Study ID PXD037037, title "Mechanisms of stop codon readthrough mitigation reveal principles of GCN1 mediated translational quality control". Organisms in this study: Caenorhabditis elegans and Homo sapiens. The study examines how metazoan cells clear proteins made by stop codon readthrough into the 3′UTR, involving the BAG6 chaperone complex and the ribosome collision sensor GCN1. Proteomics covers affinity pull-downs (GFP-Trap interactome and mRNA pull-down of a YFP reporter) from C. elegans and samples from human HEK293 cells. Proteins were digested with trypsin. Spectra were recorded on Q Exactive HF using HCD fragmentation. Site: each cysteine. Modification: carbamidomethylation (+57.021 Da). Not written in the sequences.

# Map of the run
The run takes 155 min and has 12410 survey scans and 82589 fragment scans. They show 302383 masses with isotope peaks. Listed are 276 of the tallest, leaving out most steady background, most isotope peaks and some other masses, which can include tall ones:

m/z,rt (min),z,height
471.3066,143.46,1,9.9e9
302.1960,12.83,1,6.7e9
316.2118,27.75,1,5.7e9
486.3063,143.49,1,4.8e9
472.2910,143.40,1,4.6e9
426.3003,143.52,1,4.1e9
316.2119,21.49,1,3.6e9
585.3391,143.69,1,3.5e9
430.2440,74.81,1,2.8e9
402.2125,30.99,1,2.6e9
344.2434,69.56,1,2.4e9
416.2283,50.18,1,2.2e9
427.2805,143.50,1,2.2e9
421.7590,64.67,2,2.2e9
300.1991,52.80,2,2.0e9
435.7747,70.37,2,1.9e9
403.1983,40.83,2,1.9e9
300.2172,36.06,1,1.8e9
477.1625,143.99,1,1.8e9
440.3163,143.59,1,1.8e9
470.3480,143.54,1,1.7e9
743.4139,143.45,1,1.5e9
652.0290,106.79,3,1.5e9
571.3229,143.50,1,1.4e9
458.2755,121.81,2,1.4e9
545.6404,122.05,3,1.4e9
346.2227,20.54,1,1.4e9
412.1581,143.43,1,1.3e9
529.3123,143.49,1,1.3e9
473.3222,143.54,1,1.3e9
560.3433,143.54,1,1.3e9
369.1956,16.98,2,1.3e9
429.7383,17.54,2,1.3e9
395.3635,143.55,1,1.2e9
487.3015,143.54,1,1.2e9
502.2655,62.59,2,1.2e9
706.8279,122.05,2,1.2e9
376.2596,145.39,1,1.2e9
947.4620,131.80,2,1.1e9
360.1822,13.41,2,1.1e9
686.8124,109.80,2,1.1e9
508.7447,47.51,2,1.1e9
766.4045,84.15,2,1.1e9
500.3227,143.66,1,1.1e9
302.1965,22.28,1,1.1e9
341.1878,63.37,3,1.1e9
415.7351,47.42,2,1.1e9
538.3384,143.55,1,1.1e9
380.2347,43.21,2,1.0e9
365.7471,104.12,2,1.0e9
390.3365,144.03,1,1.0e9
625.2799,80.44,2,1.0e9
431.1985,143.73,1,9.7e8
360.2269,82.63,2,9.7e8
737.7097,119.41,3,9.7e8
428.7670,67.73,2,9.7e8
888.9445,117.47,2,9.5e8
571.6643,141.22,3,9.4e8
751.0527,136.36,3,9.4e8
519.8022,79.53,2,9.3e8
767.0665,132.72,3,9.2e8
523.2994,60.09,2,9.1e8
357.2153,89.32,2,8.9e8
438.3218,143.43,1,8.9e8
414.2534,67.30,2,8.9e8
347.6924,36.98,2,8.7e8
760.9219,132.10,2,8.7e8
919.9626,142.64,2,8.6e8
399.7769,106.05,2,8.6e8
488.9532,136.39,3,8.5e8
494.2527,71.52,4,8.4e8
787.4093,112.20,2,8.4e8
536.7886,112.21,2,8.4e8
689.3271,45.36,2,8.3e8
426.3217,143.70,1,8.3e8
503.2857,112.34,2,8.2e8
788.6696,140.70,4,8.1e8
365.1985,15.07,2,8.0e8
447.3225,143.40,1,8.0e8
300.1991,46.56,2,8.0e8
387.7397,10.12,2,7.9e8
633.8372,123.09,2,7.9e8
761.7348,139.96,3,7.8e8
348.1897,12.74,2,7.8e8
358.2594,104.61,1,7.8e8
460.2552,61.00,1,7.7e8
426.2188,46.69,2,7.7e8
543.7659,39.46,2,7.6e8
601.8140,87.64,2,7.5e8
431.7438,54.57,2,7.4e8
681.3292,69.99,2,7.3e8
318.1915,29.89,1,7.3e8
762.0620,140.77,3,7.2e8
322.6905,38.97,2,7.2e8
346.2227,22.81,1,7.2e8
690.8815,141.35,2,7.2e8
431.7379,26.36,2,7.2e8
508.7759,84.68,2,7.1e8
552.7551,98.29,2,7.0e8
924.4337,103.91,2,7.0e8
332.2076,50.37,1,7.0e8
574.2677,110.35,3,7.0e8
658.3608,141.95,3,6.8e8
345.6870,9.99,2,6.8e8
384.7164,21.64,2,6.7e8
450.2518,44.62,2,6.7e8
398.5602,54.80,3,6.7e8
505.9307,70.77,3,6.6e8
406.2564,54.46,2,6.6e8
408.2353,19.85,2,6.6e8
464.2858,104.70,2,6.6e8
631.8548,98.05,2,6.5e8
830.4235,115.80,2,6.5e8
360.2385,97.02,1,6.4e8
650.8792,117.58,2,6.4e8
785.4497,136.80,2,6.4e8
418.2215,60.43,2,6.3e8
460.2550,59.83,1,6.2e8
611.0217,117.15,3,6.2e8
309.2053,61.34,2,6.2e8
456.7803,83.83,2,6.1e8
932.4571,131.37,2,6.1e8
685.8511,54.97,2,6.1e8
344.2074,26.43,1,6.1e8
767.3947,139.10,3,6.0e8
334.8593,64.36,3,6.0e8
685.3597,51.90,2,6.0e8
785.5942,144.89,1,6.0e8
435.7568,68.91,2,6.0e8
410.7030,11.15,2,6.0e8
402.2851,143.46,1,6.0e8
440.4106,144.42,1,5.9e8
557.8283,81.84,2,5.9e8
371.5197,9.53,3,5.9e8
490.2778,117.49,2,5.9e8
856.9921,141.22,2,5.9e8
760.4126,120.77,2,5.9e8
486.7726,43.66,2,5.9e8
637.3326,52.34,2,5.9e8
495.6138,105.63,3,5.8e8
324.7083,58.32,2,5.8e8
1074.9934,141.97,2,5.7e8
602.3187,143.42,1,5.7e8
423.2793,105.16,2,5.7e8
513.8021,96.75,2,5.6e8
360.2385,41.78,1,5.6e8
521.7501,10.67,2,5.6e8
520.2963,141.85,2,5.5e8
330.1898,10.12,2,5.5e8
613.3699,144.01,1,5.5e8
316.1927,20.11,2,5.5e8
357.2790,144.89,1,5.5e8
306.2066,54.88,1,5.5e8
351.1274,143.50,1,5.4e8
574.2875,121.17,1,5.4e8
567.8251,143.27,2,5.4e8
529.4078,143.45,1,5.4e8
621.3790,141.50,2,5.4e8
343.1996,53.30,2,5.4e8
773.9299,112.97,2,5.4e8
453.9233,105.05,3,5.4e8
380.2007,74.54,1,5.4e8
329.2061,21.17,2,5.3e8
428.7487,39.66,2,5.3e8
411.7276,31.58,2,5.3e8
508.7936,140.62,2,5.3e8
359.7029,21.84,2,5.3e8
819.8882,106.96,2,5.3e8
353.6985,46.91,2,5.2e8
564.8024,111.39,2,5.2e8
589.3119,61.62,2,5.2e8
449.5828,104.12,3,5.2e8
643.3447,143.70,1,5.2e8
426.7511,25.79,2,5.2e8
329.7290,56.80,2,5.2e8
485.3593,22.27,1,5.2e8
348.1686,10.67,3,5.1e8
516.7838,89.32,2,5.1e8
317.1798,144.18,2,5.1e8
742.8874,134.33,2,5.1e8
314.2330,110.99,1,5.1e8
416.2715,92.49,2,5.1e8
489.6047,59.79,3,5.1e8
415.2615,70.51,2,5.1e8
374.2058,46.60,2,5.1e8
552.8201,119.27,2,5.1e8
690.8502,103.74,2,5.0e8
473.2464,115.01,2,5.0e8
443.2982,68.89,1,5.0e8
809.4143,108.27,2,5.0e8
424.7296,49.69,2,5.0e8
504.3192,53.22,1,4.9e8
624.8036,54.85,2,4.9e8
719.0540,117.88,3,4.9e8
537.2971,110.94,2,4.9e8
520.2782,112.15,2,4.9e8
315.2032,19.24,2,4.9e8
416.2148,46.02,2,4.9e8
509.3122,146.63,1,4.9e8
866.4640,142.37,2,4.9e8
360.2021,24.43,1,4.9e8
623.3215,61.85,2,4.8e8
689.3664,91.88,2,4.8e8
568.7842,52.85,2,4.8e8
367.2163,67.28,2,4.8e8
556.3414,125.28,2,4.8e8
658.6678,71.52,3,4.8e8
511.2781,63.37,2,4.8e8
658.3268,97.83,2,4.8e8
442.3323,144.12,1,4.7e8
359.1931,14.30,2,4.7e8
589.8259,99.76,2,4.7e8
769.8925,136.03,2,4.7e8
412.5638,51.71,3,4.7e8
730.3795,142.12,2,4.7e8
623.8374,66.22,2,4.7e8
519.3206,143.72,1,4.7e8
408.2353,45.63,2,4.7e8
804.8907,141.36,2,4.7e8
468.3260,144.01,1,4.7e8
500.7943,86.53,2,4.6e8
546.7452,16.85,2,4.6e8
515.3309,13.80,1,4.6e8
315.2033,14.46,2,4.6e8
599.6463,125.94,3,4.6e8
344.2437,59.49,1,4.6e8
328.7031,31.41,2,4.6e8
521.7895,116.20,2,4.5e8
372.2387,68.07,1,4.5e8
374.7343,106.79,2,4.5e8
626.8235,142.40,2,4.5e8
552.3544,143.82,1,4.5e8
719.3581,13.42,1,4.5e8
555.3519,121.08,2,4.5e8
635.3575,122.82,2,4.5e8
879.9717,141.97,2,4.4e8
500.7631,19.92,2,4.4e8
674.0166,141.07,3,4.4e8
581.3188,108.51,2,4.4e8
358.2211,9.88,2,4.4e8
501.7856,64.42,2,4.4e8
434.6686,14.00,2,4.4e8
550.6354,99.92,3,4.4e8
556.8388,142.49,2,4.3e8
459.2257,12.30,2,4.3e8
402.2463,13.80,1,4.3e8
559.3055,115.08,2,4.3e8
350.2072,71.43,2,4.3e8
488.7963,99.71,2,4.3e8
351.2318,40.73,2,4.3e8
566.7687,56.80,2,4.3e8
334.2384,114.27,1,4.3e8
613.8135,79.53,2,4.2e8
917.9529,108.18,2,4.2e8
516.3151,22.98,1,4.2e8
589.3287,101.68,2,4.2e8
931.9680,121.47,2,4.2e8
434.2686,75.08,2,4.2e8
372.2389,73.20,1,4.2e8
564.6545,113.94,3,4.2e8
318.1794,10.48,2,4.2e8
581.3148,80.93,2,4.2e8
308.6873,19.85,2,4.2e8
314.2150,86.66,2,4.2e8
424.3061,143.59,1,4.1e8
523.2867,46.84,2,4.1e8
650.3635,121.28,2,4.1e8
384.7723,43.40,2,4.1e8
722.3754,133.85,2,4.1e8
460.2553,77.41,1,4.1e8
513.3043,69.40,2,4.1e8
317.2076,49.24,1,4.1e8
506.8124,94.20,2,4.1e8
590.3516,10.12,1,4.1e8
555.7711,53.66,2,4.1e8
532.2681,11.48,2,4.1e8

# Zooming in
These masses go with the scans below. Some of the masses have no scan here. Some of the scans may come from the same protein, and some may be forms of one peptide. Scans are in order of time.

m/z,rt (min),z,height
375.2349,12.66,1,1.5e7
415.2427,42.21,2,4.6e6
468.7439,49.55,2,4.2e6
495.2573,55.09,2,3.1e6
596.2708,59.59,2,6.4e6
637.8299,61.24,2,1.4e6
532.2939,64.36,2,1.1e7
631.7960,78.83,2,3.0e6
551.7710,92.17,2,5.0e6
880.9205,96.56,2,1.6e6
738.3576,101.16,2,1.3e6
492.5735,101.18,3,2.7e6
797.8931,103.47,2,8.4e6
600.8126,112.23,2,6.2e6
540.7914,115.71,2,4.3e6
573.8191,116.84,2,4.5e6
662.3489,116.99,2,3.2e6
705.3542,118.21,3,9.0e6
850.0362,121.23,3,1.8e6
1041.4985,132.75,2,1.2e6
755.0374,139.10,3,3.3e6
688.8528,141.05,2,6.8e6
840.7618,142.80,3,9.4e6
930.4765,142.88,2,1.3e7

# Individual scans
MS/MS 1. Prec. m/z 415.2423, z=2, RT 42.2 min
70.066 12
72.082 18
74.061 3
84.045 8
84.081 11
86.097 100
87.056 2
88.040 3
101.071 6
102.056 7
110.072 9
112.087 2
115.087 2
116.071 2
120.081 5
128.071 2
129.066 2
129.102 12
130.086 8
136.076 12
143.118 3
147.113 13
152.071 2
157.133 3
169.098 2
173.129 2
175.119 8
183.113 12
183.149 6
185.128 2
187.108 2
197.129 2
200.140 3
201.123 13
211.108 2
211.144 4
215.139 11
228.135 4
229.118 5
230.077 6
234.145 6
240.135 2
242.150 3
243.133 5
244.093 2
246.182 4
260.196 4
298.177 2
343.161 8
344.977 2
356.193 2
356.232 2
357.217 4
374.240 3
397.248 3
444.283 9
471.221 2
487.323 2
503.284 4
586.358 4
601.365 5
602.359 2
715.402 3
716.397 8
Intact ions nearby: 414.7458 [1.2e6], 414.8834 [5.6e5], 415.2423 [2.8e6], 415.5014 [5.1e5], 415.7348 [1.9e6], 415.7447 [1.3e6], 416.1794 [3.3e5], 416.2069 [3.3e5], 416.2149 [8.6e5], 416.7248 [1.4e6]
Assignments:
L/I immonium: 86.097
V immonium: 72.082
a2: 201.123
y1: 147.113
y1-H2O: 129.102
K-NH3 immonium: 84.081
y1-NH3: 130.086
y6: 716.397
Q-NH3 immonium: 84.045
b3: 343.161
Q immonium: 101.071
internal DN: 230.077
b2: 229.118
y5: 601.365
y2: 246.182
internal NL: 228.135
y3-NH3: 357.217
internal LQ: 242.150
y3: 374.240
internal NL-CO: 200.140
D immonium: 88.040
internal NLQ: 356.193
y4: 487.323
y3-H2O: 356.232
N immonium: 87.056
b2-H2O: 211.108
internal DNLQ: 471.221
Best candidate: LDNLQVK (95%)
Protein: Vacuolar protein sorting-associated protein 13 (vps-13a, Q94010)

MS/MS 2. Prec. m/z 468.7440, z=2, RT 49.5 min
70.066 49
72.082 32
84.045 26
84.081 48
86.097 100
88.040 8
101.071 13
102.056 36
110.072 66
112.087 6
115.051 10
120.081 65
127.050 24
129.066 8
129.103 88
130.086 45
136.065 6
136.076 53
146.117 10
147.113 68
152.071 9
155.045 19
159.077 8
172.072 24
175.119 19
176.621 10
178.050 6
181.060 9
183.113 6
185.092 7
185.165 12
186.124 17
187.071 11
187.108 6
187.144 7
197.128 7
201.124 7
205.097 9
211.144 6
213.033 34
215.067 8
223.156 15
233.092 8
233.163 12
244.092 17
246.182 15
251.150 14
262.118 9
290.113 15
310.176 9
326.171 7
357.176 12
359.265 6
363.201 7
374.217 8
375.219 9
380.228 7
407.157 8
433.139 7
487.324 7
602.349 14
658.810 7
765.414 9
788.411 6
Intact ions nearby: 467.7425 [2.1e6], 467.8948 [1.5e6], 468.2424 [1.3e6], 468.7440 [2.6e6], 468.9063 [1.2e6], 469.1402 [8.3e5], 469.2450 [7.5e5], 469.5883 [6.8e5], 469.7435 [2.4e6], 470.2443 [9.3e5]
Assignments:
L/I immonium: 86.097
y1-H2O: 129.103
y1: 147.113
Y immonium: 136.076
K-NH3 immonium: 84.081
y1-NH3: 130.086
V immonium: 72.082
Q-NH3 immonium: 84.045
b2: 172.072
b2-NH3: 155.045
y2: 246.182
y5: 602.349
Q immonium: 101.071
internal DQL: 357.176
y6: 765.414
D immonium: 88.040
internal YDQ: 407.157
b4-NH3: 433.139
y4: 487.324
y3: 359.265
Best candidate: GNYDQLVK (99%)
Protein: Vacuolar protein sorting-associated protein 13 (vps-13a, Q94010)

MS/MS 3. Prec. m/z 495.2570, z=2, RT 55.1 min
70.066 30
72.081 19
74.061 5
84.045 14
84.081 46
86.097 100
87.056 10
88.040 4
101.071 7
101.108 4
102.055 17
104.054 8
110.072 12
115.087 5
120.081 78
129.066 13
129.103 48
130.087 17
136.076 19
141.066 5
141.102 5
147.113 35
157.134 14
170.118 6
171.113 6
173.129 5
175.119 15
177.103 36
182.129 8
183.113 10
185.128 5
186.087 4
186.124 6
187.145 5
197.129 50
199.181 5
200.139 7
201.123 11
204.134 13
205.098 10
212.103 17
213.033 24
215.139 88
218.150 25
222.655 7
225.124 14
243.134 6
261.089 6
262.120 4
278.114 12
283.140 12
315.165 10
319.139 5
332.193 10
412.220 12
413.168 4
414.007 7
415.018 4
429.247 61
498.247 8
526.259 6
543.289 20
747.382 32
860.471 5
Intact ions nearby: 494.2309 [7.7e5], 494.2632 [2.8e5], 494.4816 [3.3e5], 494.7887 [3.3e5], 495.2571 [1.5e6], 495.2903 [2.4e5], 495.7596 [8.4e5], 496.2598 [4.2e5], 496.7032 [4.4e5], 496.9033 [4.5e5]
Assignments:
L/I immonium: 86.097
a2: 215.139
F immonium: 120.081
y4: 429.247
y1-H2O: 129.103
K-NH3 immonium: 84.081
internal GF-CO: 177.103
y1: 147.113
y7: 747.382
P immonium: 70.066
y2: 218.150
y5: 543.289
y1-NH3: 130.087
a1: 102.055
internal NP: 212.103
b2-H2O: 225.124
E-H2O immonium: 84.045
internal PNA: 283.140
y4-NH3: 412.220
y2-NH3: 201.123
y3: 332.193
internal GF: 205.098
N immonium: 87.056
y3-NH3: 315.165
y2-H2O: 200.139
internal IG: 171.113
y5-NH3: 526.259
b2: 243.134
internal GFN: 319.139
y8: 860.471
internal NA: 186.087
internal FN: 262.120
K immonium: 101.108
Best candidate: EIGFNPNAK (99%)
Protein: 2-hydroxyacyl-CoA lyase 2 (T26C12.1, O61856)

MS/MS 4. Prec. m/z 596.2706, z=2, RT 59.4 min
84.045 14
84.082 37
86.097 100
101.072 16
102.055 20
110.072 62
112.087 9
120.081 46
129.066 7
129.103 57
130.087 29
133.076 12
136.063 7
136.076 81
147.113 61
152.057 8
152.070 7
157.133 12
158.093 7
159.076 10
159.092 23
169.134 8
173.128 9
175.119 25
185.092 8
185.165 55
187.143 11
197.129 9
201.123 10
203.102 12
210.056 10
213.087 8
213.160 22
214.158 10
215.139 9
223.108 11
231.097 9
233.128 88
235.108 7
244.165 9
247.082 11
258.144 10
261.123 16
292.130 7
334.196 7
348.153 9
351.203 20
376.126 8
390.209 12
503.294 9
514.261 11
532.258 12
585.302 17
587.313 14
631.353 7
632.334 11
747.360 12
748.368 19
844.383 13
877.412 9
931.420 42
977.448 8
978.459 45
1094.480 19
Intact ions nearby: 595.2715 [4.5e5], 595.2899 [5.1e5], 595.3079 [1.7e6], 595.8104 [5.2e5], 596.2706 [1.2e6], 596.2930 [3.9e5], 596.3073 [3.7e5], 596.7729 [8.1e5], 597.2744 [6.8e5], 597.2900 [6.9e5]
Assignments:
a2: 233.128
Y immonium: 136.076
y1: 147.113
y1-H2O: 129.103
F immonium: 120.081
y9: 931.420
K-NH3 immonium: 84.082
y1-NH3: 130.087
y3: 351.203
y10: 1094.480
y5: 585.302
b2: 261.123
y8: 844.383
y4: 514.261
b3: 348.153
internal AYG: 292.130
Best candidate: PYSSGDAYGFK (99%)
Protein: Vacuolar protein sorting-associated protein 13 (vps-13a, Q94010)

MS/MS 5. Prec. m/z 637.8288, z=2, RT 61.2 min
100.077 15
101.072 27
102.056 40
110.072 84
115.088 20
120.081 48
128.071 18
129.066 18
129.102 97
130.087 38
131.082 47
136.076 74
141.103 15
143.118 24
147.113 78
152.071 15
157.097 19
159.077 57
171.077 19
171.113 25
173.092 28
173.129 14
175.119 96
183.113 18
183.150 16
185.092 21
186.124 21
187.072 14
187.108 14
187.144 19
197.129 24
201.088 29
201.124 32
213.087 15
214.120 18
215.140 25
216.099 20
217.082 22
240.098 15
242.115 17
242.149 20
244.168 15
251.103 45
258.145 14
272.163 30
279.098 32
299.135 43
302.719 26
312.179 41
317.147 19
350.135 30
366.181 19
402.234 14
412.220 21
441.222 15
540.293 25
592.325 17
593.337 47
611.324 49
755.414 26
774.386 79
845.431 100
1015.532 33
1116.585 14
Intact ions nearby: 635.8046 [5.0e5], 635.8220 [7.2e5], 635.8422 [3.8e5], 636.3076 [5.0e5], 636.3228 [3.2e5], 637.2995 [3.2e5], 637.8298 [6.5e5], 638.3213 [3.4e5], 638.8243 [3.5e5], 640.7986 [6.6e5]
Assignments:
y7: 845.431
y1: 175.119
H immonium: 110.072
y6: 774.386
Y immonium: 136.076
b2: 159.077
y5: 611.324
a2: 131.082
b4-H2O: 299.135
y2: 312.179
E immonium: 102.056
y9: 1015.532
internal TGL: 272.163
internal AT: 173.092
y4: 540.293
internal GL: 171.113
internal GL-CO: 143.118
b5-H2O: 412.220
internal GLA: 242.149
internal VEH: 366.181
b4: 317.147
b3-H2O: 242.115
y3: 441.222
y10: 1116.585
Best candidate: SATGLAYAVEHR (99%)
Protein: Vacuolar protein sorting-associated protein 13 (vps-13a, Q94010)

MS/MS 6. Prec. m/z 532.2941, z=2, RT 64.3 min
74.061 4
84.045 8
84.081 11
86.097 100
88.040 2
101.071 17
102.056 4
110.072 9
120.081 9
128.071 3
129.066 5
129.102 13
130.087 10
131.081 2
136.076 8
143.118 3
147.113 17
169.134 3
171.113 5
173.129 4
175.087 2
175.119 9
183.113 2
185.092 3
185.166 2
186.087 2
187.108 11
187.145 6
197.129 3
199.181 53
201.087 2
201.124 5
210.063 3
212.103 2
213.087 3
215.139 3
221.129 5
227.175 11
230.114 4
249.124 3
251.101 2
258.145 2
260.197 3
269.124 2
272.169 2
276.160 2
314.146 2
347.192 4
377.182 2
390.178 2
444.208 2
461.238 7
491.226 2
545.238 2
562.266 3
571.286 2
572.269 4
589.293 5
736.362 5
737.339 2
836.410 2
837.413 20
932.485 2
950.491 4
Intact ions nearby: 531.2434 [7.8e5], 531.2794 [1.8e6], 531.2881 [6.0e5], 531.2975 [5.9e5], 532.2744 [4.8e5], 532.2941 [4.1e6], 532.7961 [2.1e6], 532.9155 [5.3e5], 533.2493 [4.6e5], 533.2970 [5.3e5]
Assignments:
L/I immonium: 86.097
a2: 199.181
y7: 837.413
y1: 147.113
Q immonium: 101.071
y1-H2O: 129.102
K-NH3 immonium: 84.081
b2: 227.175
y1-NH3: 130.087
F immonium: 120.081
E-H2O immonium: 84.045
y4: 461.238
internal IT-CO: 187.145
internal TF-CO: 221.129
y5: 589.293
y6: 736.362
T immonium: 74.061
y3: 347.192
E immonium: 102.056
y5-NH3: 572.269
y8: 950.491
internal IT: 215.139
internal IT-H2O: 197.129
internal TF: 249.124
y2-H2O: 258.145
internal AE: 201.087
internal TFQN: 491.226
internal QNA: 314.146
y5-H2O: 571.286
y8-H2O: 932.485
y4-NH3: 444.208
internal FQN: 390.178
internal NA: 186.087
internal TFQ: 377.182
Best candidate: IITFQNAEK (99%)
Protein: Vacuolar protein sorting-associated protein 13 (vps-13a, Q94010)

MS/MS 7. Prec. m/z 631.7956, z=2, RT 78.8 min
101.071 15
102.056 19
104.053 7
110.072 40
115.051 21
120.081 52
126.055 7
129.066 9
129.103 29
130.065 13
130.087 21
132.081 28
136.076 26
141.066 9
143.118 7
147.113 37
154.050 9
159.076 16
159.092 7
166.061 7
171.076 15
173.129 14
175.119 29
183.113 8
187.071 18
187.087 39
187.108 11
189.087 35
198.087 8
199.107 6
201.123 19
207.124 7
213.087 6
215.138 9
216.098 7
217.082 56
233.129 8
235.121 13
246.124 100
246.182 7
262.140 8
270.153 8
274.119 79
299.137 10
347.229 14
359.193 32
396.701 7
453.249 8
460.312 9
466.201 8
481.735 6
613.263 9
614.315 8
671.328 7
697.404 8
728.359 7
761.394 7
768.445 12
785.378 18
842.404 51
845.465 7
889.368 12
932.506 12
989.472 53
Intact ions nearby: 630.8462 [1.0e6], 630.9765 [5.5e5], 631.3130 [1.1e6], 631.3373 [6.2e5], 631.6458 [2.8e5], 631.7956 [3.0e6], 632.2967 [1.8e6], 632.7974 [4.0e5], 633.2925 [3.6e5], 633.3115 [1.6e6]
Assignments:
a2: 246.124
b2: 274.119
y11: 989.472
F immonium: 120.081
y10: 842.404
y1: 147.113
y3: 359.193
y1-H2O: 129.103
internal GG: 115.051
y1-NH3: 130.087
y9: 785.378
y6: 614.315
y2: 262.140
W immonium: 159.092
y8: 728.359
internal PT: 199.107
internal PD: 213.087
Best candidate: SWFGGGGGPTPDK (99%)
Protein: Vacuolar protein sorting-associated protein 13 (vps-13a, Q94010)

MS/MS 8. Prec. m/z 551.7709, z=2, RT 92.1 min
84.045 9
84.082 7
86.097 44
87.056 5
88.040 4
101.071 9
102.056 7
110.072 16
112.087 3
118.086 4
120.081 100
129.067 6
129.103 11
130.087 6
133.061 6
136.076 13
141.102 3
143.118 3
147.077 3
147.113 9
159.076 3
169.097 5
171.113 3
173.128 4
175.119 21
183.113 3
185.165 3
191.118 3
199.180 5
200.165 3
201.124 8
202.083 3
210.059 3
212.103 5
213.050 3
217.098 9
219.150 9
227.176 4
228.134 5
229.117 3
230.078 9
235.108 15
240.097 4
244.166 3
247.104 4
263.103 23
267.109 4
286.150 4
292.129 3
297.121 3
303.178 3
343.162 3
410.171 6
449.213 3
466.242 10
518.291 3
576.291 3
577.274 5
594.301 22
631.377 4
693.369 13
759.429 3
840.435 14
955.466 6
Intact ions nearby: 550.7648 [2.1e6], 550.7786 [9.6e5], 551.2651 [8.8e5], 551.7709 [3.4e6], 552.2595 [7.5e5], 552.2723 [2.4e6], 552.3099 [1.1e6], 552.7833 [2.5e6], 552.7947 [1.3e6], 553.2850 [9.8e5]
Assignments:
F immonium: 120.081
b2: 263.103
y4: 594.301
y1: 175.119
a2: 235.108
y6: 840.435
y5: 693.369
Y immonium: 136.076
y3: 466.242
Q-NH3 immonium: 84.045
Q immonium: 101.071
y7: 955.466
b3: 410.171
internal VQ: 228.134
y4-NH3: 577.274
D immonium: 88.040
y2-NH3: 286.150
y2: 303.178
y3-NH3: 449.213
R-NH3 immonium: 112.087
y4-H2O: 576.291
internal QY: 292.129
Best candidate: FDFVQYQR (99%)
Protein: Vacuolar protein sorting-associated protein 13 (vps-13a, Q94010)

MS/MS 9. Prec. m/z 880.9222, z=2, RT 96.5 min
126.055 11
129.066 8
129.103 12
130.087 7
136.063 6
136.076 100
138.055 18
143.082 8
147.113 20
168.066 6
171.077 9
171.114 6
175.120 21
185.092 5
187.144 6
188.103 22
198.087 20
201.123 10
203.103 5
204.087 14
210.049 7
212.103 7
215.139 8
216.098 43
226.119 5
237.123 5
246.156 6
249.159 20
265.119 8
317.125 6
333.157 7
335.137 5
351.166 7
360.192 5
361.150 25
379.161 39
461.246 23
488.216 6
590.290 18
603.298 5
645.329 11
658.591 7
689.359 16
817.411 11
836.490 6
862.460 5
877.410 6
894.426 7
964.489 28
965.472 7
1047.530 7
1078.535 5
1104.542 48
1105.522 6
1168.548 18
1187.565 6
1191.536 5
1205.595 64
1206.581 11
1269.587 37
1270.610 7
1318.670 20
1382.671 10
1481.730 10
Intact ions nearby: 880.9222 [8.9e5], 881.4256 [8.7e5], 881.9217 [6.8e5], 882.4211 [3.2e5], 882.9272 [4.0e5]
Assignments:
Y immonium: 136.076
y12-CH4SO: 1205.595
y11-CH4SO: 1104.542
b2: 216.098
b3: 379.161
y12: 1269.587
y9: 964.489
b3-H2O: 361.150
y5: 461.246
a2: 188.103
y1: 175.120
b2-H2O: 198.087
y13-CH4SO: 1318.670
y6: 590.290
y11: 1168.548
y7: 689.359
y8: 817.411
y13: 1382.671
y14-CH4SO: 1481.730
internal TY: 265.119
internal IT: 215.139
a3: 351.166
internal IT-CO: 187.144
y2: 246.156
internal TY-CO: 237.123
Best candidate: NTYITGM[Oxidation]FQVEGGTAR (99%)
Protein: Transthyretin-like family protein (ttr-48, Q23378)

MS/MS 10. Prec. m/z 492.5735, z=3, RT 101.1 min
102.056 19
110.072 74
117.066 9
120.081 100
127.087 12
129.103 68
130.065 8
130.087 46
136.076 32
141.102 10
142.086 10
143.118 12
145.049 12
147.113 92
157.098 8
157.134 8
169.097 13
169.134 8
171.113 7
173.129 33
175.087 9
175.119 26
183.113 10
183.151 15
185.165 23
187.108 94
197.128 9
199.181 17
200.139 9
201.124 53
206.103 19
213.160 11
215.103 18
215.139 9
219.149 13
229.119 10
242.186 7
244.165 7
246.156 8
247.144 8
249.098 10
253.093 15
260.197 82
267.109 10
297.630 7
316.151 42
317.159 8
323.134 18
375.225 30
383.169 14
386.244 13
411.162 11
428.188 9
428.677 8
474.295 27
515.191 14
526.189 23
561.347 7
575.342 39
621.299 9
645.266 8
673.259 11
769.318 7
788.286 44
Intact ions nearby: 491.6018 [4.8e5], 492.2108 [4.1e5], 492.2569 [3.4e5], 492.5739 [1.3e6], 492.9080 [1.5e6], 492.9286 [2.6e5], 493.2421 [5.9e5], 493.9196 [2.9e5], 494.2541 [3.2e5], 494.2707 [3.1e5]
Assignments:
F immonium: 120.081
internal VD-CO: 187.108
y1: 147.113
y2: 260.197
H immonium: 110.072
y1-H2O: 129.103
internal TV: 201.124
y1-NH3: 130.087
b7: 788.286
internal TVD: 316.151
y5: 575.342
internal TV-CO: 173.129
y3: 375.225
y4: 474.295
b5: 526.189
E immonium: 102.056
internal VD: 215.103
internal HD: 253.093
internal HDFD: 515.191
a4: 383.169
b6: 673.259
b4: 411.162
internal EH: 267.109
internal EH-H2O: 249.098
internal DL: 229.119
internal TV-H2O: 183.113
internal LT-H2O: 197.128
internal LT: 215.139
a2: 117.066
a6: 645.266
y2-H2O: 242.186
Best candidate: GSEHDFDLTVDIK (99%)
Protein: Vacuolar protein sorting-associated protein 13 (vps-13a, Q94010)

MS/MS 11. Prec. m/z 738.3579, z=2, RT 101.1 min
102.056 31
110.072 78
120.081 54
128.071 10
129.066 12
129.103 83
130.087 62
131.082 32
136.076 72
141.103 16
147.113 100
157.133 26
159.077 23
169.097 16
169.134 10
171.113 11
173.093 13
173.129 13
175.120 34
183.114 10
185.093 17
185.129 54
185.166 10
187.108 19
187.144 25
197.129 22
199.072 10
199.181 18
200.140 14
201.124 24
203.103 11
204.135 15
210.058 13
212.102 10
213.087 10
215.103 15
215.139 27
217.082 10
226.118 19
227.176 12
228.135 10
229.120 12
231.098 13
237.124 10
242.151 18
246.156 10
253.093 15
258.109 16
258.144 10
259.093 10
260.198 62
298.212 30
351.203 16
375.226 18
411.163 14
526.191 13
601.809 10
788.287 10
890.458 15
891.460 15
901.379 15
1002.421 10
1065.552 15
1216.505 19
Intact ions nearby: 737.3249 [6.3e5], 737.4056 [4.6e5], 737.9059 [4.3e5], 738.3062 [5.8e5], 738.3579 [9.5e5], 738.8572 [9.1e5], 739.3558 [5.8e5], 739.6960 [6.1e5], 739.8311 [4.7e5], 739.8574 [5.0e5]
The same neutral mass as scan 10, in a different charge state and at about the same time. The peaks in common include that scan's b4, b5, b7, y1, y2 and y3.
Assignments:
y1: 147.113
y1-H2O: 129.103
H immonium: 110.072
y2: 260.198
y1-NH3: 130.087
F immonium: 120.081
E immonium: 102.056
b11: 1216.505
y3: 375.226
y9: 1065.552
b8: 901.379
b4: 411.163
b5: 526.191
b9: 1002.421
b7: 788.287
y10^2+: 601.809
Best candidate: GSEHDFDLTVDIK (99%)
Protein: Vacuolar protein sorting-associated protein 13 (vps-13a, Q94010)

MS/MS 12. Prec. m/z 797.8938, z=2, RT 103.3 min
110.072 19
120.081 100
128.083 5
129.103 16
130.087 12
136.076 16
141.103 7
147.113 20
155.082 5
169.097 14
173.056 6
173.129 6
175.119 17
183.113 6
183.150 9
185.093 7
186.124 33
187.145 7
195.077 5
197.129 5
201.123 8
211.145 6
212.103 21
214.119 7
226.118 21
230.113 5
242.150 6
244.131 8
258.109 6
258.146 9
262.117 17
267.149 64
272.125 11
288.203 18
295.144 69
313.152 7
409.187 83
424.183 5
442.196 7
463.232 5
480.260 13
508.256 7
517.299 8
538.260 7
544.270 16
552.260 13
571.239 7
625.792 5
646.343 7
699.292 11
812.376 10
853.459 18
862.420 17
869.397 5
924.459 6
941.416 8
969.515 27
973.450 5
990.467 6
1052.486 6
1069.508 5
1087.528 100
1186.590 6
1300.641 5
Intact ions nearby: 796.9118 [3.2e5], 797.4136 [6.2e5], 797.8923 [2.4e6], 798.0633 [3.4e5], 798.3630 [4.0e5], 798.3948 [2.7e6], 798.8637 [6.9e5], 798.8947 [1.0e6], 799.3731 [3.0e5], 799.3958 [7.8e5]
Assignments:
y9: 1087.528
F immonium: 120.081
b3: 409.187
b2: 295.144
a2: 267.149
internal NV-CO: 186.124
internal PQ: 226.118
y1: 147.113
internal FN: 262.117
y7: 862.420
y1-H2O: 129.103
y9^2+: 544.270
a4: 480.260
y1-NH3: 130.087
internal PQSEEQ: 699.292
y2-H2O: 258.146
y4: 517.299
y5: 646.343
internal PQSEE: 571.239
b4: 508.256
internal NV: 214.119
internal PQSE: 442.196
internal PQS: 313.152
y10: 1186.590
internal EQ: 258.109
y8: 990.467
internal QL: 242.150
internal VP: 197.129
y9-H2O: 1069.508
y11: 1300.641
internal EQ-CO: 230.113
y8-NH3: 973.450
Best candidate: FFNVPQSEEQLEK (99%)
Protein: Vacuolar protein sorting-associated protein 13 (vps-13a, Q94010)

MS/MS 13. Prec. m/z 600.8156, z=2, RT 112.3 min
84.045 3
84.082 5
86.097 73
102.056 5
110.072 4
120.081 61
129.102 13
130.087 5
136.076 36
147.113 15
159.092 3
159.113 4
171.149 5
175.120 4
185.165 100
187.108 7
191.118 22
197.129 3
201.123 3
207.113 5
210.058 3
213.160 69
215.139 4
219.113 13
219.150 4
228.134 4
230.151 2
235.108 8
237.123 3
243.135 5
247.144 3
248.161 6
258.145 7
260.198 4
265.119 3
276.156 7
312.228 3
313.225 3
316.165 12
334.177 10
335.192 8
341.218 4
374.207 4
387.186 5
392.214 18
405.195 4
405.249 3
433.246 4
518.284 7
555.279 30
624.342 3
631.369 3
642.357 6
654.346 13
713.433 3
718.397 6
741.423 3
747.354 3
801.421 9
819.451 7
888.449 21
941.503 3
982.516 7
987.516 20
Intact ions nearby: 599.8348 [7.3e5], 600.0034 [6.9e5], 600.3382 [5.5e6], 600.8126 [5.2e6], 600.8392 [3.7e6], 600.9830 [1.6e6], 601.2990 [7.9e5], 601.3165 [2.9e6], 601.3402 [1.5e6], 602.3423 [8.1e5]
Assignments:
L/I immonium: 86.097
F immonium: 120.081
Y immonium: 136.076
a2: 191.118
y1: 147.113
y1-H2O: 129.102
b2: 219.113
y2-H2O: 258.145
y7: 819.451
y2: 276.156
y4: 518.284
y8: 982.516
y6: 718.397
y3-H2O: 387.186
y1-NH3: 130.087
K-NH3 immonium: 84.082
E immonium: 102.056
y3: 405.195
y5: 631.369
E-H2O immonium: 84.045
Best candidate: FAYTSILEEK (99%)
Protein: Vacuolar protein sorting-associated protein 13 (vps-13a, Q94010)
Likely also present: LVVSFVYGSTK, 2+, precursor 600.34. Ions: b2 213.160, y2 248.161, b3 312.228, y3 335.192, y4 392.214, y5 555.279, y6 654.346, y7 801.421, y8 888.449, y9 987.516

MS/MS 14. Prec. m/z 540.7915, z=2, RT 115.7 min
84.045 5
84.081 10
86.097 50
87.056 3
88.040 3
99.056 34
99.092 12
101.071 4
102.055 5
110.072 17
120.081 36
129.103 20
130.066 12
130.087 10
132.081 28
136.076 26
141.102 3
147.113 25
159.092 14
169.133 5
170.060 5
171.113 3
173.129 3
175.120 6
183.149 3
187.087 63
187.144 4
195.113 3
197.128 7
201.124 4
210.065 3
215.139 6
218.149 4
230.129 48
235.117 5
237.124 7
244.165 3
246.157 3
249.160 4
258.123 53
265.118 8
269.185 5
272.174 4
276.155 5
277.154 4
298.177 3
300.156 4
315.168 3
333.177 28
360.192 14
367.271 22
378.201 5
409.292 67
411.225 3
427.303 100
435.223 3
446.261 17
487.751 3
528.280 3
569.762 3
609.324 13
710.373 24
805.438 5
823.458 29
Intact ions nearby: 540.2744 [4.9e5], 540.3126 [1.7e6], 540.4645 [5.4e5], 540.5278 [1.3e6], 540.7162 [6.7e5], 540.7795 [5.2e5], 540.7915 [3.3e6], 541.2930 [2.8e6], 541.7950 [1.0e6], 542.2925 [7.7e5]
Assignments:
b2: 258.123
L/I immonium: 86.097
a2: 230.129
y7: 823.458
y3: 333.177
Y immonium: 136.076
y1: 147.113
y6: 710.373
y1-H2O: 129.103
y4: 446.261
W immonium: 159.092
internal LTY-H2O: 360.192
y5: 609.324
K-NH3 immonium: 84.081
y1-NH3: 130.087
y2: 276.155
internal LTY: 378.201
E-H2O immonium: 84.045
E immonium: 102.055
internal LGE: 300.156
internal TYLG: 435.223
y3-H2O: 315.168
Best candidate: AWLTYLGEK (99%)
Protein: Vacuolar protein sorting-associated protein 13 (vps-13a, Q94010)

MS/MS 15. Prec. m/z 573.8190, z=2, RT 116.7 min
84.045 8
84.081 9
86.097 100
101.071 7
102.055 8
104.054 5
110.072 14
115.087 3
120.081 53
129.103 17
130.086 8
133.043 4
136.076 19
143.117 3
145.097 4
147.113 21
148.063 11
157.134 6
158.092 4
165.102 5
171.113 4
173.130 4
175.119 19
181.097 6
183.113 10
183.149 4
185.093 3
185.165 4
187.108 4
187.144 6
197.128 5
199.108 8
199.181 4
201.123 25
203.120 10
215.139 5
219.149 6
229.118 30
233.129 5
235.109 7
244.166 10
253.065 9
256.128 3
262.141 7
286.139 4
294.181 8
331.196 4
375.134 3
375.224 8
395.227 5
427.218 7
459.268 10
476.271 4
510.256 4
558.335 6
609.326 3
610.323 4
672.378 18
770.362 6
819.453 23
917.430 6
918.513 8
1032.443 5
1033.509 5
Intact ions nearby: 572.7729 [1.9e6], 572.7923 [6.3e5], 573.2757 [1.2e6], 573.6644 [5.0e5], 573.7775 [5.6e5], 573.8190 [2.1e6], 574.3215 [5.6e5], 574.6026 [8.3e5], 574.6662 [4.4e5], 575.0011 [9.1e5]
Assignments:
L/I immonium: 86.097
F immonium: 120.081
b2: 229.118
a2: 201.123
y7: 819.453
y1: 175.119
y6: 672.378
y4: 459.268
y8: 918.513
y5: 558.335
y1-NH3: 158.092
internal VA: 171.113
internal VA-CO: 143.117
Best candidate: LDVFNVNVAR (99%)
Protein: Vacuolar protein sorting-associated protein 13 (vps-13a, Q94010)

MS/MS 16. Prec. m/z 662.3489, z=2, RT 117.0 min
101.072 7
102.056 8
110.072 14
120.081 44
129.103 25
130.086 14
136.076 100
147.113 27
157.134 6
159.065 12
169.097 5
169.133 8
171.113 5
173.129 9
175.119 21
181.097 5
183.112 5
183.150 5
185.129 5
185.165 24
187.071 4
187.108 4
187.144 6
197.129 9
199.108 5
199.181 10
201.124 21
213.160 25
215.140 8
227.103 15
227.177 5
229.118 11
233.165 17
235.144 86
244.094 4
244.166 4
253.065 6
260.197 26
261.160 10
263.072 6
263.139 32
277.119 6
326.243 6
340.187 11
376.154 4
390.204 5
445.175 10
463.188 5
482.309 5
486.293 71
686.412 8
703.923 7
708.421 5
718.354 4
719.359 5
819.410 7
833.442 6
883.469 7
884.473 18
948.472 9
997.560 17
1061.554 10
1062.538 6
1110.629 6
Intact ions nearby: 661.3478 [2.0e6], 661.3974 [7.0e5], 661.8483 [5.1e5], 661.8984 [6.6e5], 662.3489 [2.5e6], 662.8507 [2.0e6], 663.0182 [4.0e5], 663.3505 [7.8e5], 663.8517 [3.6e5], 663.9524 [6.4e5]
Assignments:
Y immonium: 136.076
a2: 235.144
y4: 486.293
b2: 263.139
y1: 147.113
y2: 260.197
internal VL: 213.160
y1-H2O: 129.103
internal VL-CO: 185.165
internal SI: 201.124
y8-CH4SO: 884.473
y9-CH4SO: 997.560
internal PE: 227.103
y1-NH3: 130.086
internal IPE: 340.187
internal LD: 229.118
y9: 1061.554
internal SI-CO: 173.129
y8: 948.472
E immonium: 102.056
y6: 686.412
internal DM[Oxidation]: 263.072
y7: 833.442
internal PE-CO: 199.108
internal SI-H2O: 183.112
internal LDM[Oxidation]S: 463.188
internal LDM[Oxidation]: 376.154
Best candidate: YVLDM[Oxidation]SIPEIK (99%)
Protein: Vacuolar protein sorting-associated protein 13 (vps-13a, Q94010)

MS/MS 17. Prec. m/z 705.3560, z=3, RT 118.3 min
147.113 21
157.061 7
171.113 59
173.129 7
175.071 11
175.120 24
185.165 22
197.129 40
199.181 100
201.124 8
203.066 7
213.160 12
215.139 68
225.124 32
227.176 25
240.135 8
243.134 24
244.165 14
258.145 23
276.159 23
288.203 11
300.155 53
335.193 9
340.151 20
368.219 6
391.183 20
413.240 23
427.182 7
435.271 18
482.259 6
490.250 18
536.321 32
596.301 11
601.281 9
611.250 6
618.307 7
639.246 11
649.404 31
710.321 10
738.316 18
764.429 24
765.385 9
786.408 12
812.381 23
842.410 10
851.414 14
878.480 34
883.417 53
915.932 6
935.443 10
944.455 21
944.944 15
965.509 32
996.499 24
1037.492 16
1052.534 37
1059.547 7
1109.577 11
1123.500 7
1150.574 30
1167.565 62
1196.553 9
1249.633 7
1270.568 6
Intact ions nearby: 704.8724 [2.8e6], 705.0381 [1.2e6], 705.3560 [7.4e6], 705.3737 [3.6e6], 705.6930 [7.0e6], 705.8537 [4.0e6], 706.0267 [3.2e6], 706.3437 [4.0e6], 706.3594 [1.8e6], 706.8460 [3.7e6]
Assignments:
a2: 199.181
y10: 1150.574
b2: 227.176
y2-H2O: 258.145
y2: 276.159
y1: 147.113
y18^2+: 944.455
y3: 391.183
y4: 490.250
y9: 1037.492
y14^2+: 786.408
y18-H2O^2+: 935.443
y6: 765.385
y5-NH3: 601.281
y5: 618.307
y11: 1249.633
b11-H2O: 1059.547
y17^2+: 915.932
Best candidate: LLGSGN[Deamidated]GQHVLSNAFQVDEK (90%)
Protein: 2-hydroxyacyl-CoA lyase 2 (T26C12.1, O61856)

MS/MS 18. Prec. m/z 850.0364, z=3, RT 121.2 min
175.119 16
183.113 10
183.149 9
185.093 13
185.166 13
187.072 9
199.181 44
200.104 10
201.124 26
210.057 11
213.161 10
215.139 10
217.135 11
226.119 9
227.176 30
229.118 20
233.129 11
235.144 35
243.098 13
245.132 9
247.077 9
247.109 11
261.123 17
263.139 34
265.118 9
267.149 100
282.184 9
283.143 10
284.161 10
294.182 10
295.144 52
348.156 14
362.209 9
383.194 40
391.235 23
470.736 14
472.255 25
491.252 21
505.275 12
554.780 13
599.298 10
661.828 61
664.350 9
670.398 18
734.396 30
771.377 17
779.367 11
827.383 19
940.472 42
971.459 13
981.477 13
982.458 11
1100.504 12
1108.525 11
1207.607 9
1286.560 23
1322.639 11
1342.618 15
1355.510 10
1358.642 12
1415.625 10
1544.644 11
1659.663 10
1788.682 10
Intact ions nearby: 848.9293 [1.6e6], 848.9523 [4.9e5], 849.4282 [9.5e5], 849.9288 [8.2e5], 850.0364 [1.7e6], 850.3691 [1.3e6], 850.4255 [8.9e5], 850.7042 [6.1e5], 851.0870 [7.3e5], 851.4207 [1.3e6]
Assignments:
a2: 267.149
b2: 295.144
y11: 1286.560
y3: 391.235
y6: 771.377
y8: 971.459
y9: 1100.504
y4: 505.275
y13: 1544.644
y14: 1659.663
y2: 294.182
y12: 1415.625
Best candidate: FFYTTVEDEEGEEAEHENPFK at M+1 (99%)
Protein: C2H2-type domain-containing protein (attf-3, G4S460)

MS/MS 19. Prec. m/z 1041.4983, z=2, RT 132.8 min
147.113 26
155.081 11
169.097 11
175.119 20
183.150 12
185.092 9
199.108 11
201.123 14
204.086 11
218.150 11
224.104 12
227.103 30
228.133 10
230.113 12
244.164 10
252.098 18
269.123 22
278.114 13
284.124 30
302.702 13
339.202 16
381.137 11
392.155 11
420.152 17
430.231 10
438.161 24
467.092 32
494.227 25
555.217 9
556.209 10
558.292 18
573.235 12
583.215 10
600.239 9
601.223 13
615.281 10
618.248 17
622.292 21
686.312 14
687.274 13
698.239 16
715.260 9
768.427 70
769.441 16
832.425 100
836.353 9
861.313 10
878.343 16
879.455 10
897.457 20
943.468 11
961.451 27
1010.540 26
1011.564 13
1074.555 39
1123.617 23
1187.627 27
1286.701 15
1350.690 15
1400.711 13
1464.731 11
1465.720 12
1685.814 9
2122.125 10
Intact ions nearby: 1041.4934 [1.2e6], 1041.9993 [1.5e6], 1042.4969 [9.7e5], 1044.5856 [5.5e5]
Assignments:
y7: 832.425
y7-CH4SO: 768.427
y9: 1074.555
internal PE: 227.103
internal GPE: 284.124
y10: 1187.627
y8: 961.451
y1: 147.113
y4: 494.227
b5-NH3: 438.161
b3: 269.123
y5: 622.292
b3-NH3: 252.098
b6: 618.248
b8-NH3: 878.343
internal PIQ: 339.202
y11-CH4SO: 1286.701
y11: 1350.690
internal PIQM[Oxidation]EA: 686.312
y2-NH3: 201.123
internal YN: 278.114
b6-NH3: 601.223
y2: 218.150
b4-NH3: 381.137
internal PE-CO: 199.108
y12: 1464.731
internal GP: 155.081
y8-H2O: 943.468
y4-CH4SO: 430.231
internal PIQM[Oxidation]E: 615.281
b6-H2O: 600.239
b7-NH3: 715.260
Best candidate: NGPEGYNYILEPIQM[Oxidation]EAK (99%)
Protein: Vacuolar protein sorting-associated protein 13 (vps-13a, Q94010)

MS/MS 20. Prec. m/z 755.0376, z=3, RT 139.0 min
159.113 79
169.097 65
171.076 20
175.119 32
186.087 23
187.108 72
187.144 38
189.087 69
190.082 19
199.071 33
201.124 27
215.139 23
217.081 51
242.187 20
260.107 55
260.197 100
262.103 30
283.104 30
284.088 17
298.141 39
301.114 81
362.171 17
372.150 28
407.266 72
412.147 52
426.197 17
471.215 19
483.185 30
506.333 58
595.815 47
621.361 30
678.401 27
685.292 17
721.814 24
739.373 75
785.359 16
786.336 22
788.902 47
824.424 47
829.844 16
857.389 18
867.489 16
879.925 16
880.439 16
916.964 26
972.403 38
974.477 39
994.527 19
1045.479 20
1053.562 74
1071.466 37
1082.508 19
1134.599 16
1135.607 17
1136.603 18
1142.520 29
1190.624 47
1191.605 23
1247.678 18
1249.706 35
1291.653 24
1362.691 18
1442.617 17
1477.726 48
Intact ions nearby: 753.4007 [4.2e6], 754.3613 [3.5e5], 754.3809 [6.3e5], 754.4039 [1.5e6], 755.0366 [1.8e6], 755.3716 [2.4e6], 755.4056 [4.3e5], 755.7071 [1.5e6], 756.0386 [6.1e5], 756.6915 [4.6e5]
Assignments:
y2: 260.197
internal N[Deamidated]GQ: 301.114
a2: 159.113
y13^2+: 739.373
y9: 1053.562
b2: 187.108
y3: 407.266
internal SE-CO: 189.087
b2-H2O: 169.097
y4: 506.333
internal SE: 217.081
y13: 1477.726
y10: 1190.624
y14^2+: 788.902
y10^2+: 595.815
y15^2+: 824.424
b3-H2O: 298.141
y18^2+: 974.477
internal SE-H2O: 199.071
y5: 621.361
internal N[Deamidated]GQA: 372.150
y17^2+: 916.964
y11: 1291.653
internal GQ: 186.087
y2-H2O: 242.187
y20^2+: 1082.508
y12: 1362.691
internal FVD: 362.171
y7: 867.489
Best candidate: VSEN[Deamidated]GQAVDATHGEFVDVFLK (98%)
Protein: Vacuolar protein sorting-associated protein 13 (vps-13a, Q94010)

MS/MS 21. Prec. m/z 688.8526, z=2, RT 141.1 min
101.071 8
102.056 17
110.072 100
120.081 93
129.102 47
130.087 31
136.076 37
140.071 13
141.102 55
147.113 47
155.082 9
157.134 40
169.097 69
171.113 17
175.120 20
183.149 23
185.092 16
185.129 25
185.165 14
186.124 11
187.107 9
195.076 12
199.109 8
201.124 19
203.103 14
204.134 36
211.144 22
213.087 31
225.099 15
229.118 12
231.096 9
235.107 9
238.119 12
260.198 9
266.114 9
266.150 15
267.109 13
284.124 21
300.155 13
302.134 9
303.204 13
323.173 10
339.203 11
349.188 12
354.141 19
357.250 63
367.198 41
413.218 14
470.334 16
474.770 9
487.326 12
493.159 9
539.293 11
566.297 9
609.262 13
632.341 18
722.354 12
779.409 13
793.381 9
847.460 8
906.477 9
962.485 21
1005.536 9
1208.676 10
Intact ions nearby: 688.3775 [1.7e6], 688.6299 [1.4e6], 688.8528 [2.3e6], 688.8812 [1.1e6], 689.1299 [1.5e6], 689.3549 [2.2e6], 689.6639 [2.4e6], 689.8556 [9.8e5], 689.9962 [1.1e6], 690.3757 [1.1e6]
Assignments:
F immonium: 120.081
y3: 357.250
y1-H2O: 129.102
y1: 147.113
y1-NH3: 130.087
b2-H2O: 213.087
b3-H2O: 284.124
y8: 962.485
a1: 102.056
y4: 470.334
a2: 203.103
internal ALD: 300.155
b3: 302.134
y2: 260.198
b2: 231.096
internal DDFD: 493.159
y7: 847.460
Best candidate: ETALDDFDLPIK (99%)
Protein: Vacuolar protein sorting-associated protein 13 (vps-13a, Q94010)

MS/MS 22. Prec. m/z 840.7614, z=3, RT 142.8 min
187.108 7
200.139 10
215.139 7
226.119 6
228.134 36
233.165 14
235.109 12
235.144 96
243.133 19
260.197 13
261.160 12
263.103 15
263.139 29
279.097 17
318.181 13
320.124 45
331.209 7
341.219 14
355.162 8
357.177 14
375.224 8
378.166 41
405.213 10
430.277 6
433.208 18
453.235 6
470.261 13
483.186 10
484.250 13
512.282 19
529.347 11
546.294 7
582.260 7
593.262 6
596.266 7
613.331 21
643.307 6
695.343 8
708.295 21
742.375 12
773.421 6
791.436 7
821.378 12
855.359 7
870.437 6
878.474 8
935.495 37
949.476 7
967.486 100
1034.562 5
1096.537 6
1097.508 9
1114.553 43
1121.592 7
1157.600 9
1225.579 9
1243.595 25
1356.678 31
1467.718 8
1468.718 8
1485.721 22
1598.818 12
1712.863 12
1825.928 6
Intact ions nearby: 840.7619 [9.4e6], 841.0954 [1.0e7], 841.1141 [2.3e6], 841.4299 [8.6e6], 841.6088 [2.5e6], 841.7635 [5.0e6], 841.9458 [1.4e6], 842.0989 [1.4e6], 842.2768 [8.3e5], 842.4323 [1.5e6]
Assignments:
y8: 967.486
a2: 235.144
internal DFG: 320.124
y9: 1114.553
b3: 378.166
internal LN: 228.134
y11: 1356.678
b2: 263.139
y10: 1243.595
y12: 1485.721
internal PQETHD: 708.295
y5: 613.331
internal LE: 243.133
y4: 512.282
internal DFGI: 433.208
internal YD: 279.097
internal DF: 263.103
internal NLE: 357.177
internal ILN: 341.219
y8^2+: 484.250
y2: 260.197
internal LNLE: 470.261
internal FGI: 318.181
y14: 1712.863
y13: 1598.818
y6: 742.375
internal DF-CO: 235.109
internal LN-CO: 200.139
internal YDFG: 483.186
y10-H2O: 1225.579
y12-H2O M+1: 1468.718
b6: 695.343
y3: 375.224
internal PQE: 355.162
y12-H2O: 1467.718
internal LE-CO: 215.139
y8-H2O: 949.476
b5: 582.260
y15: 1825.928
y9-H2O: 1096.537
internal PQ: 226.119
y7: 870.437
Best candidate: VYDFGILNLELEFPQETHDLK (99%)
Protein: Transthyretin-like family protein (ttr-48, Q23378)

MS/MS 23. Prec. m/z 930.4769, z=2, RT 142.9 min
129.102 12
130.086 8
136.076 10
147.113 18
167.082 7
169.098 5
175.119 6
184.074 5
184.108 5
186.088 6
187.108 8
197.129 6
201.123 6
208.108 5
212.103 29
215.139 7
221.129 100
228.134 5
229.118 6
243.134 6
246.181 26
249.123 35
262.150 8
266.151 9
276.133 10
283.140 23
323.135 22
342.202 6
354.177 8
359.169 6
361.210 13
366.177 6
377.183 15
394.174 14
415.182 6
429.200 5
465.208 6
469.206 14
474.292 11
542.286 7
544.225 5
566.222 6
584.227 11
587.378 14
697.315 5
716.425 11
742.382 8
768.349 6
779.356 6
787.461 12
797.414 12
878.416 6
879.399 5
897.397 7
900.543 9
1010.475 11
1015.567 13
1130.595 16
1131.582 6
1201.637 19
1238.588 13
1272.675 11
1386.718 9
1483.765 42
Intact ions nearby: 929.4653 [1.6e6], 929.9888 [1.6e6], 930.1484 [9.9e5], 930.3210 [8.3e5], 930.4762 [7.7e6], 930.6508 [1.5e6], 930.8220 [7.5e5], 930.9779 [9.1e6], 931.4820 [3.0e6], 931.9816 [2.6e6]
Assignments:
a2: 221.129
y14: 1483.765
b2: 249.123
internal PN: 212.103
y2: 246.181
internal PNA: 283.140
y11: 1201.637
y1: 147.113
y10: 1130.595
b3: 377.183
internal PNAAD: 469.206
y5: 587.378
y9: 1015.567
y3: 361.210
y15-H2O^2+: 797.414
y7: 787.461
y1-H2O: 129.102
y4: 474.292
y12: 1272.675
y6: 716.425
internal FQ: 276.133
y8: 900.543
y13: 1386.718
y1-NH3: 130.086
y14^2+: 742.382
internal PNAA: 354.177
internal EL-CO: 215.139
internal LLD: 342.202
internal DL-CO: 201.123
internal NA: 186.088
internal ADDL: 415.182
internal DL: 229.118
b3-H2O: 359.169
internal EL: 243.134
internal PN-CO: 184.108
internal DLAE: 429.200
Best candidate: TFQPNAADDLAELLDVK (99%)
Protein: Transthyretin-like family protein (ttr-48, Q23378)

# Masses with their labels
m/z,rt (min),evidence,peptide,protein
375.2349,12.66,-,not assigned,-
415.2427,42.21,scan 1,LDNLQVK,vps-13a
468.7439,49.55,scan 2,GNYDQLVK,vps-13a
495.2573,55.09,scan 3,EIGFNPNAK,T26C12.1
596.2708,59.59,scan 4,PYSSGDAYGFK,vps-13a
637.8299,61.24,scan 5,SATGLAYAVEHR,vps-13a
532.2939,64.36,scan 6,IITFQNAEK,vps-13a
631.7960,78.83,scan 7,SWFGGGGGPTPDK,vps-13a
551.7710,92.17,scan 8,FDFVQYQR,vps-13a
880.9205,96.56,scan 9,NTYITGM[Oxidation]FQVEGGTAR,ttr-48
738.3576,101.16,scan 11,GSEHDFDLTVDIK,vps-13a
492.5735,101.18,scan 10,GSEHDFDLTVDIK,vps-13a
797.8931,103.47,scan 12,FFNVPQSEEQLEK,vps-13a
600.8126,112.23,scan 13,FAYTSILEEK,vps-13a
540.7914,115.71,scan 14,AWLTYLGEK,vps-13a
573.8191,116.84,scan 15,LDVFNVNVAR,vps-13a
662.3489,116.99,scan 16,YVLDM[Oxidation]SIPEIK,vps-13a
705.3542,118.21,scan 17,LLGSGN[Deamidated]GQHVLSNAFQVDEK,T26C12.1
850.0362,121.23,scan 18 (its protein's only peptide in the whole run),FFYTTVEDEEGEEAEHENPFK at M+1,attf-3 (rests on one peptide)
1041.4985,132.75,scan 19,NGPEGYNYILEPIQM[Oxidation]EAK,vps-13a
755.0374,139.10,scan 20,VSEN[Deamidated]GQAVDATHGEFVDVFLK,vps-13a
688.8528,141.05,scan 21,ETALDDFDLPIK,vps-13a
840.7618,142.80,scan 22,VYDFGILNLELEFPQETHDLK,ttr-48
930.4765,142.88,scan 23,TFQPNAADDLAELLDVK,ttr-48

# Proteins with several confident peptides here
- Scans 1, 2, 4, 5, 6, 7, 8, 10, 11, 12, 13, 14, 15, 16, 19, 20 and 21: 16 peptides of Vacuolar protein sorting-associated protein 13 (vps-13a, Q94010). These scans cover residues 38-56, 242-259, 335-344, 395-404, 432-444, 566-573, 621-632, 1117-1124, 1510-1522, 1920-1940, 2174-2193, 2329-2341, 3090-3100 and 3189-3197 of its 3212 residues.
- Scans 3 and 17: 2 peptides of 2-hydroxyacyl-CoA lyase 2 (T26C12.1, O61856). These scans cover residues 34-53 and 226-234 of its 640 residues.
- Scans 9, 22 and 23: 3 peptides of Transthyretin-like family protein (ttr-48, Q23378). These scans cover residues 56-88 and 139-159 of its 164 residues.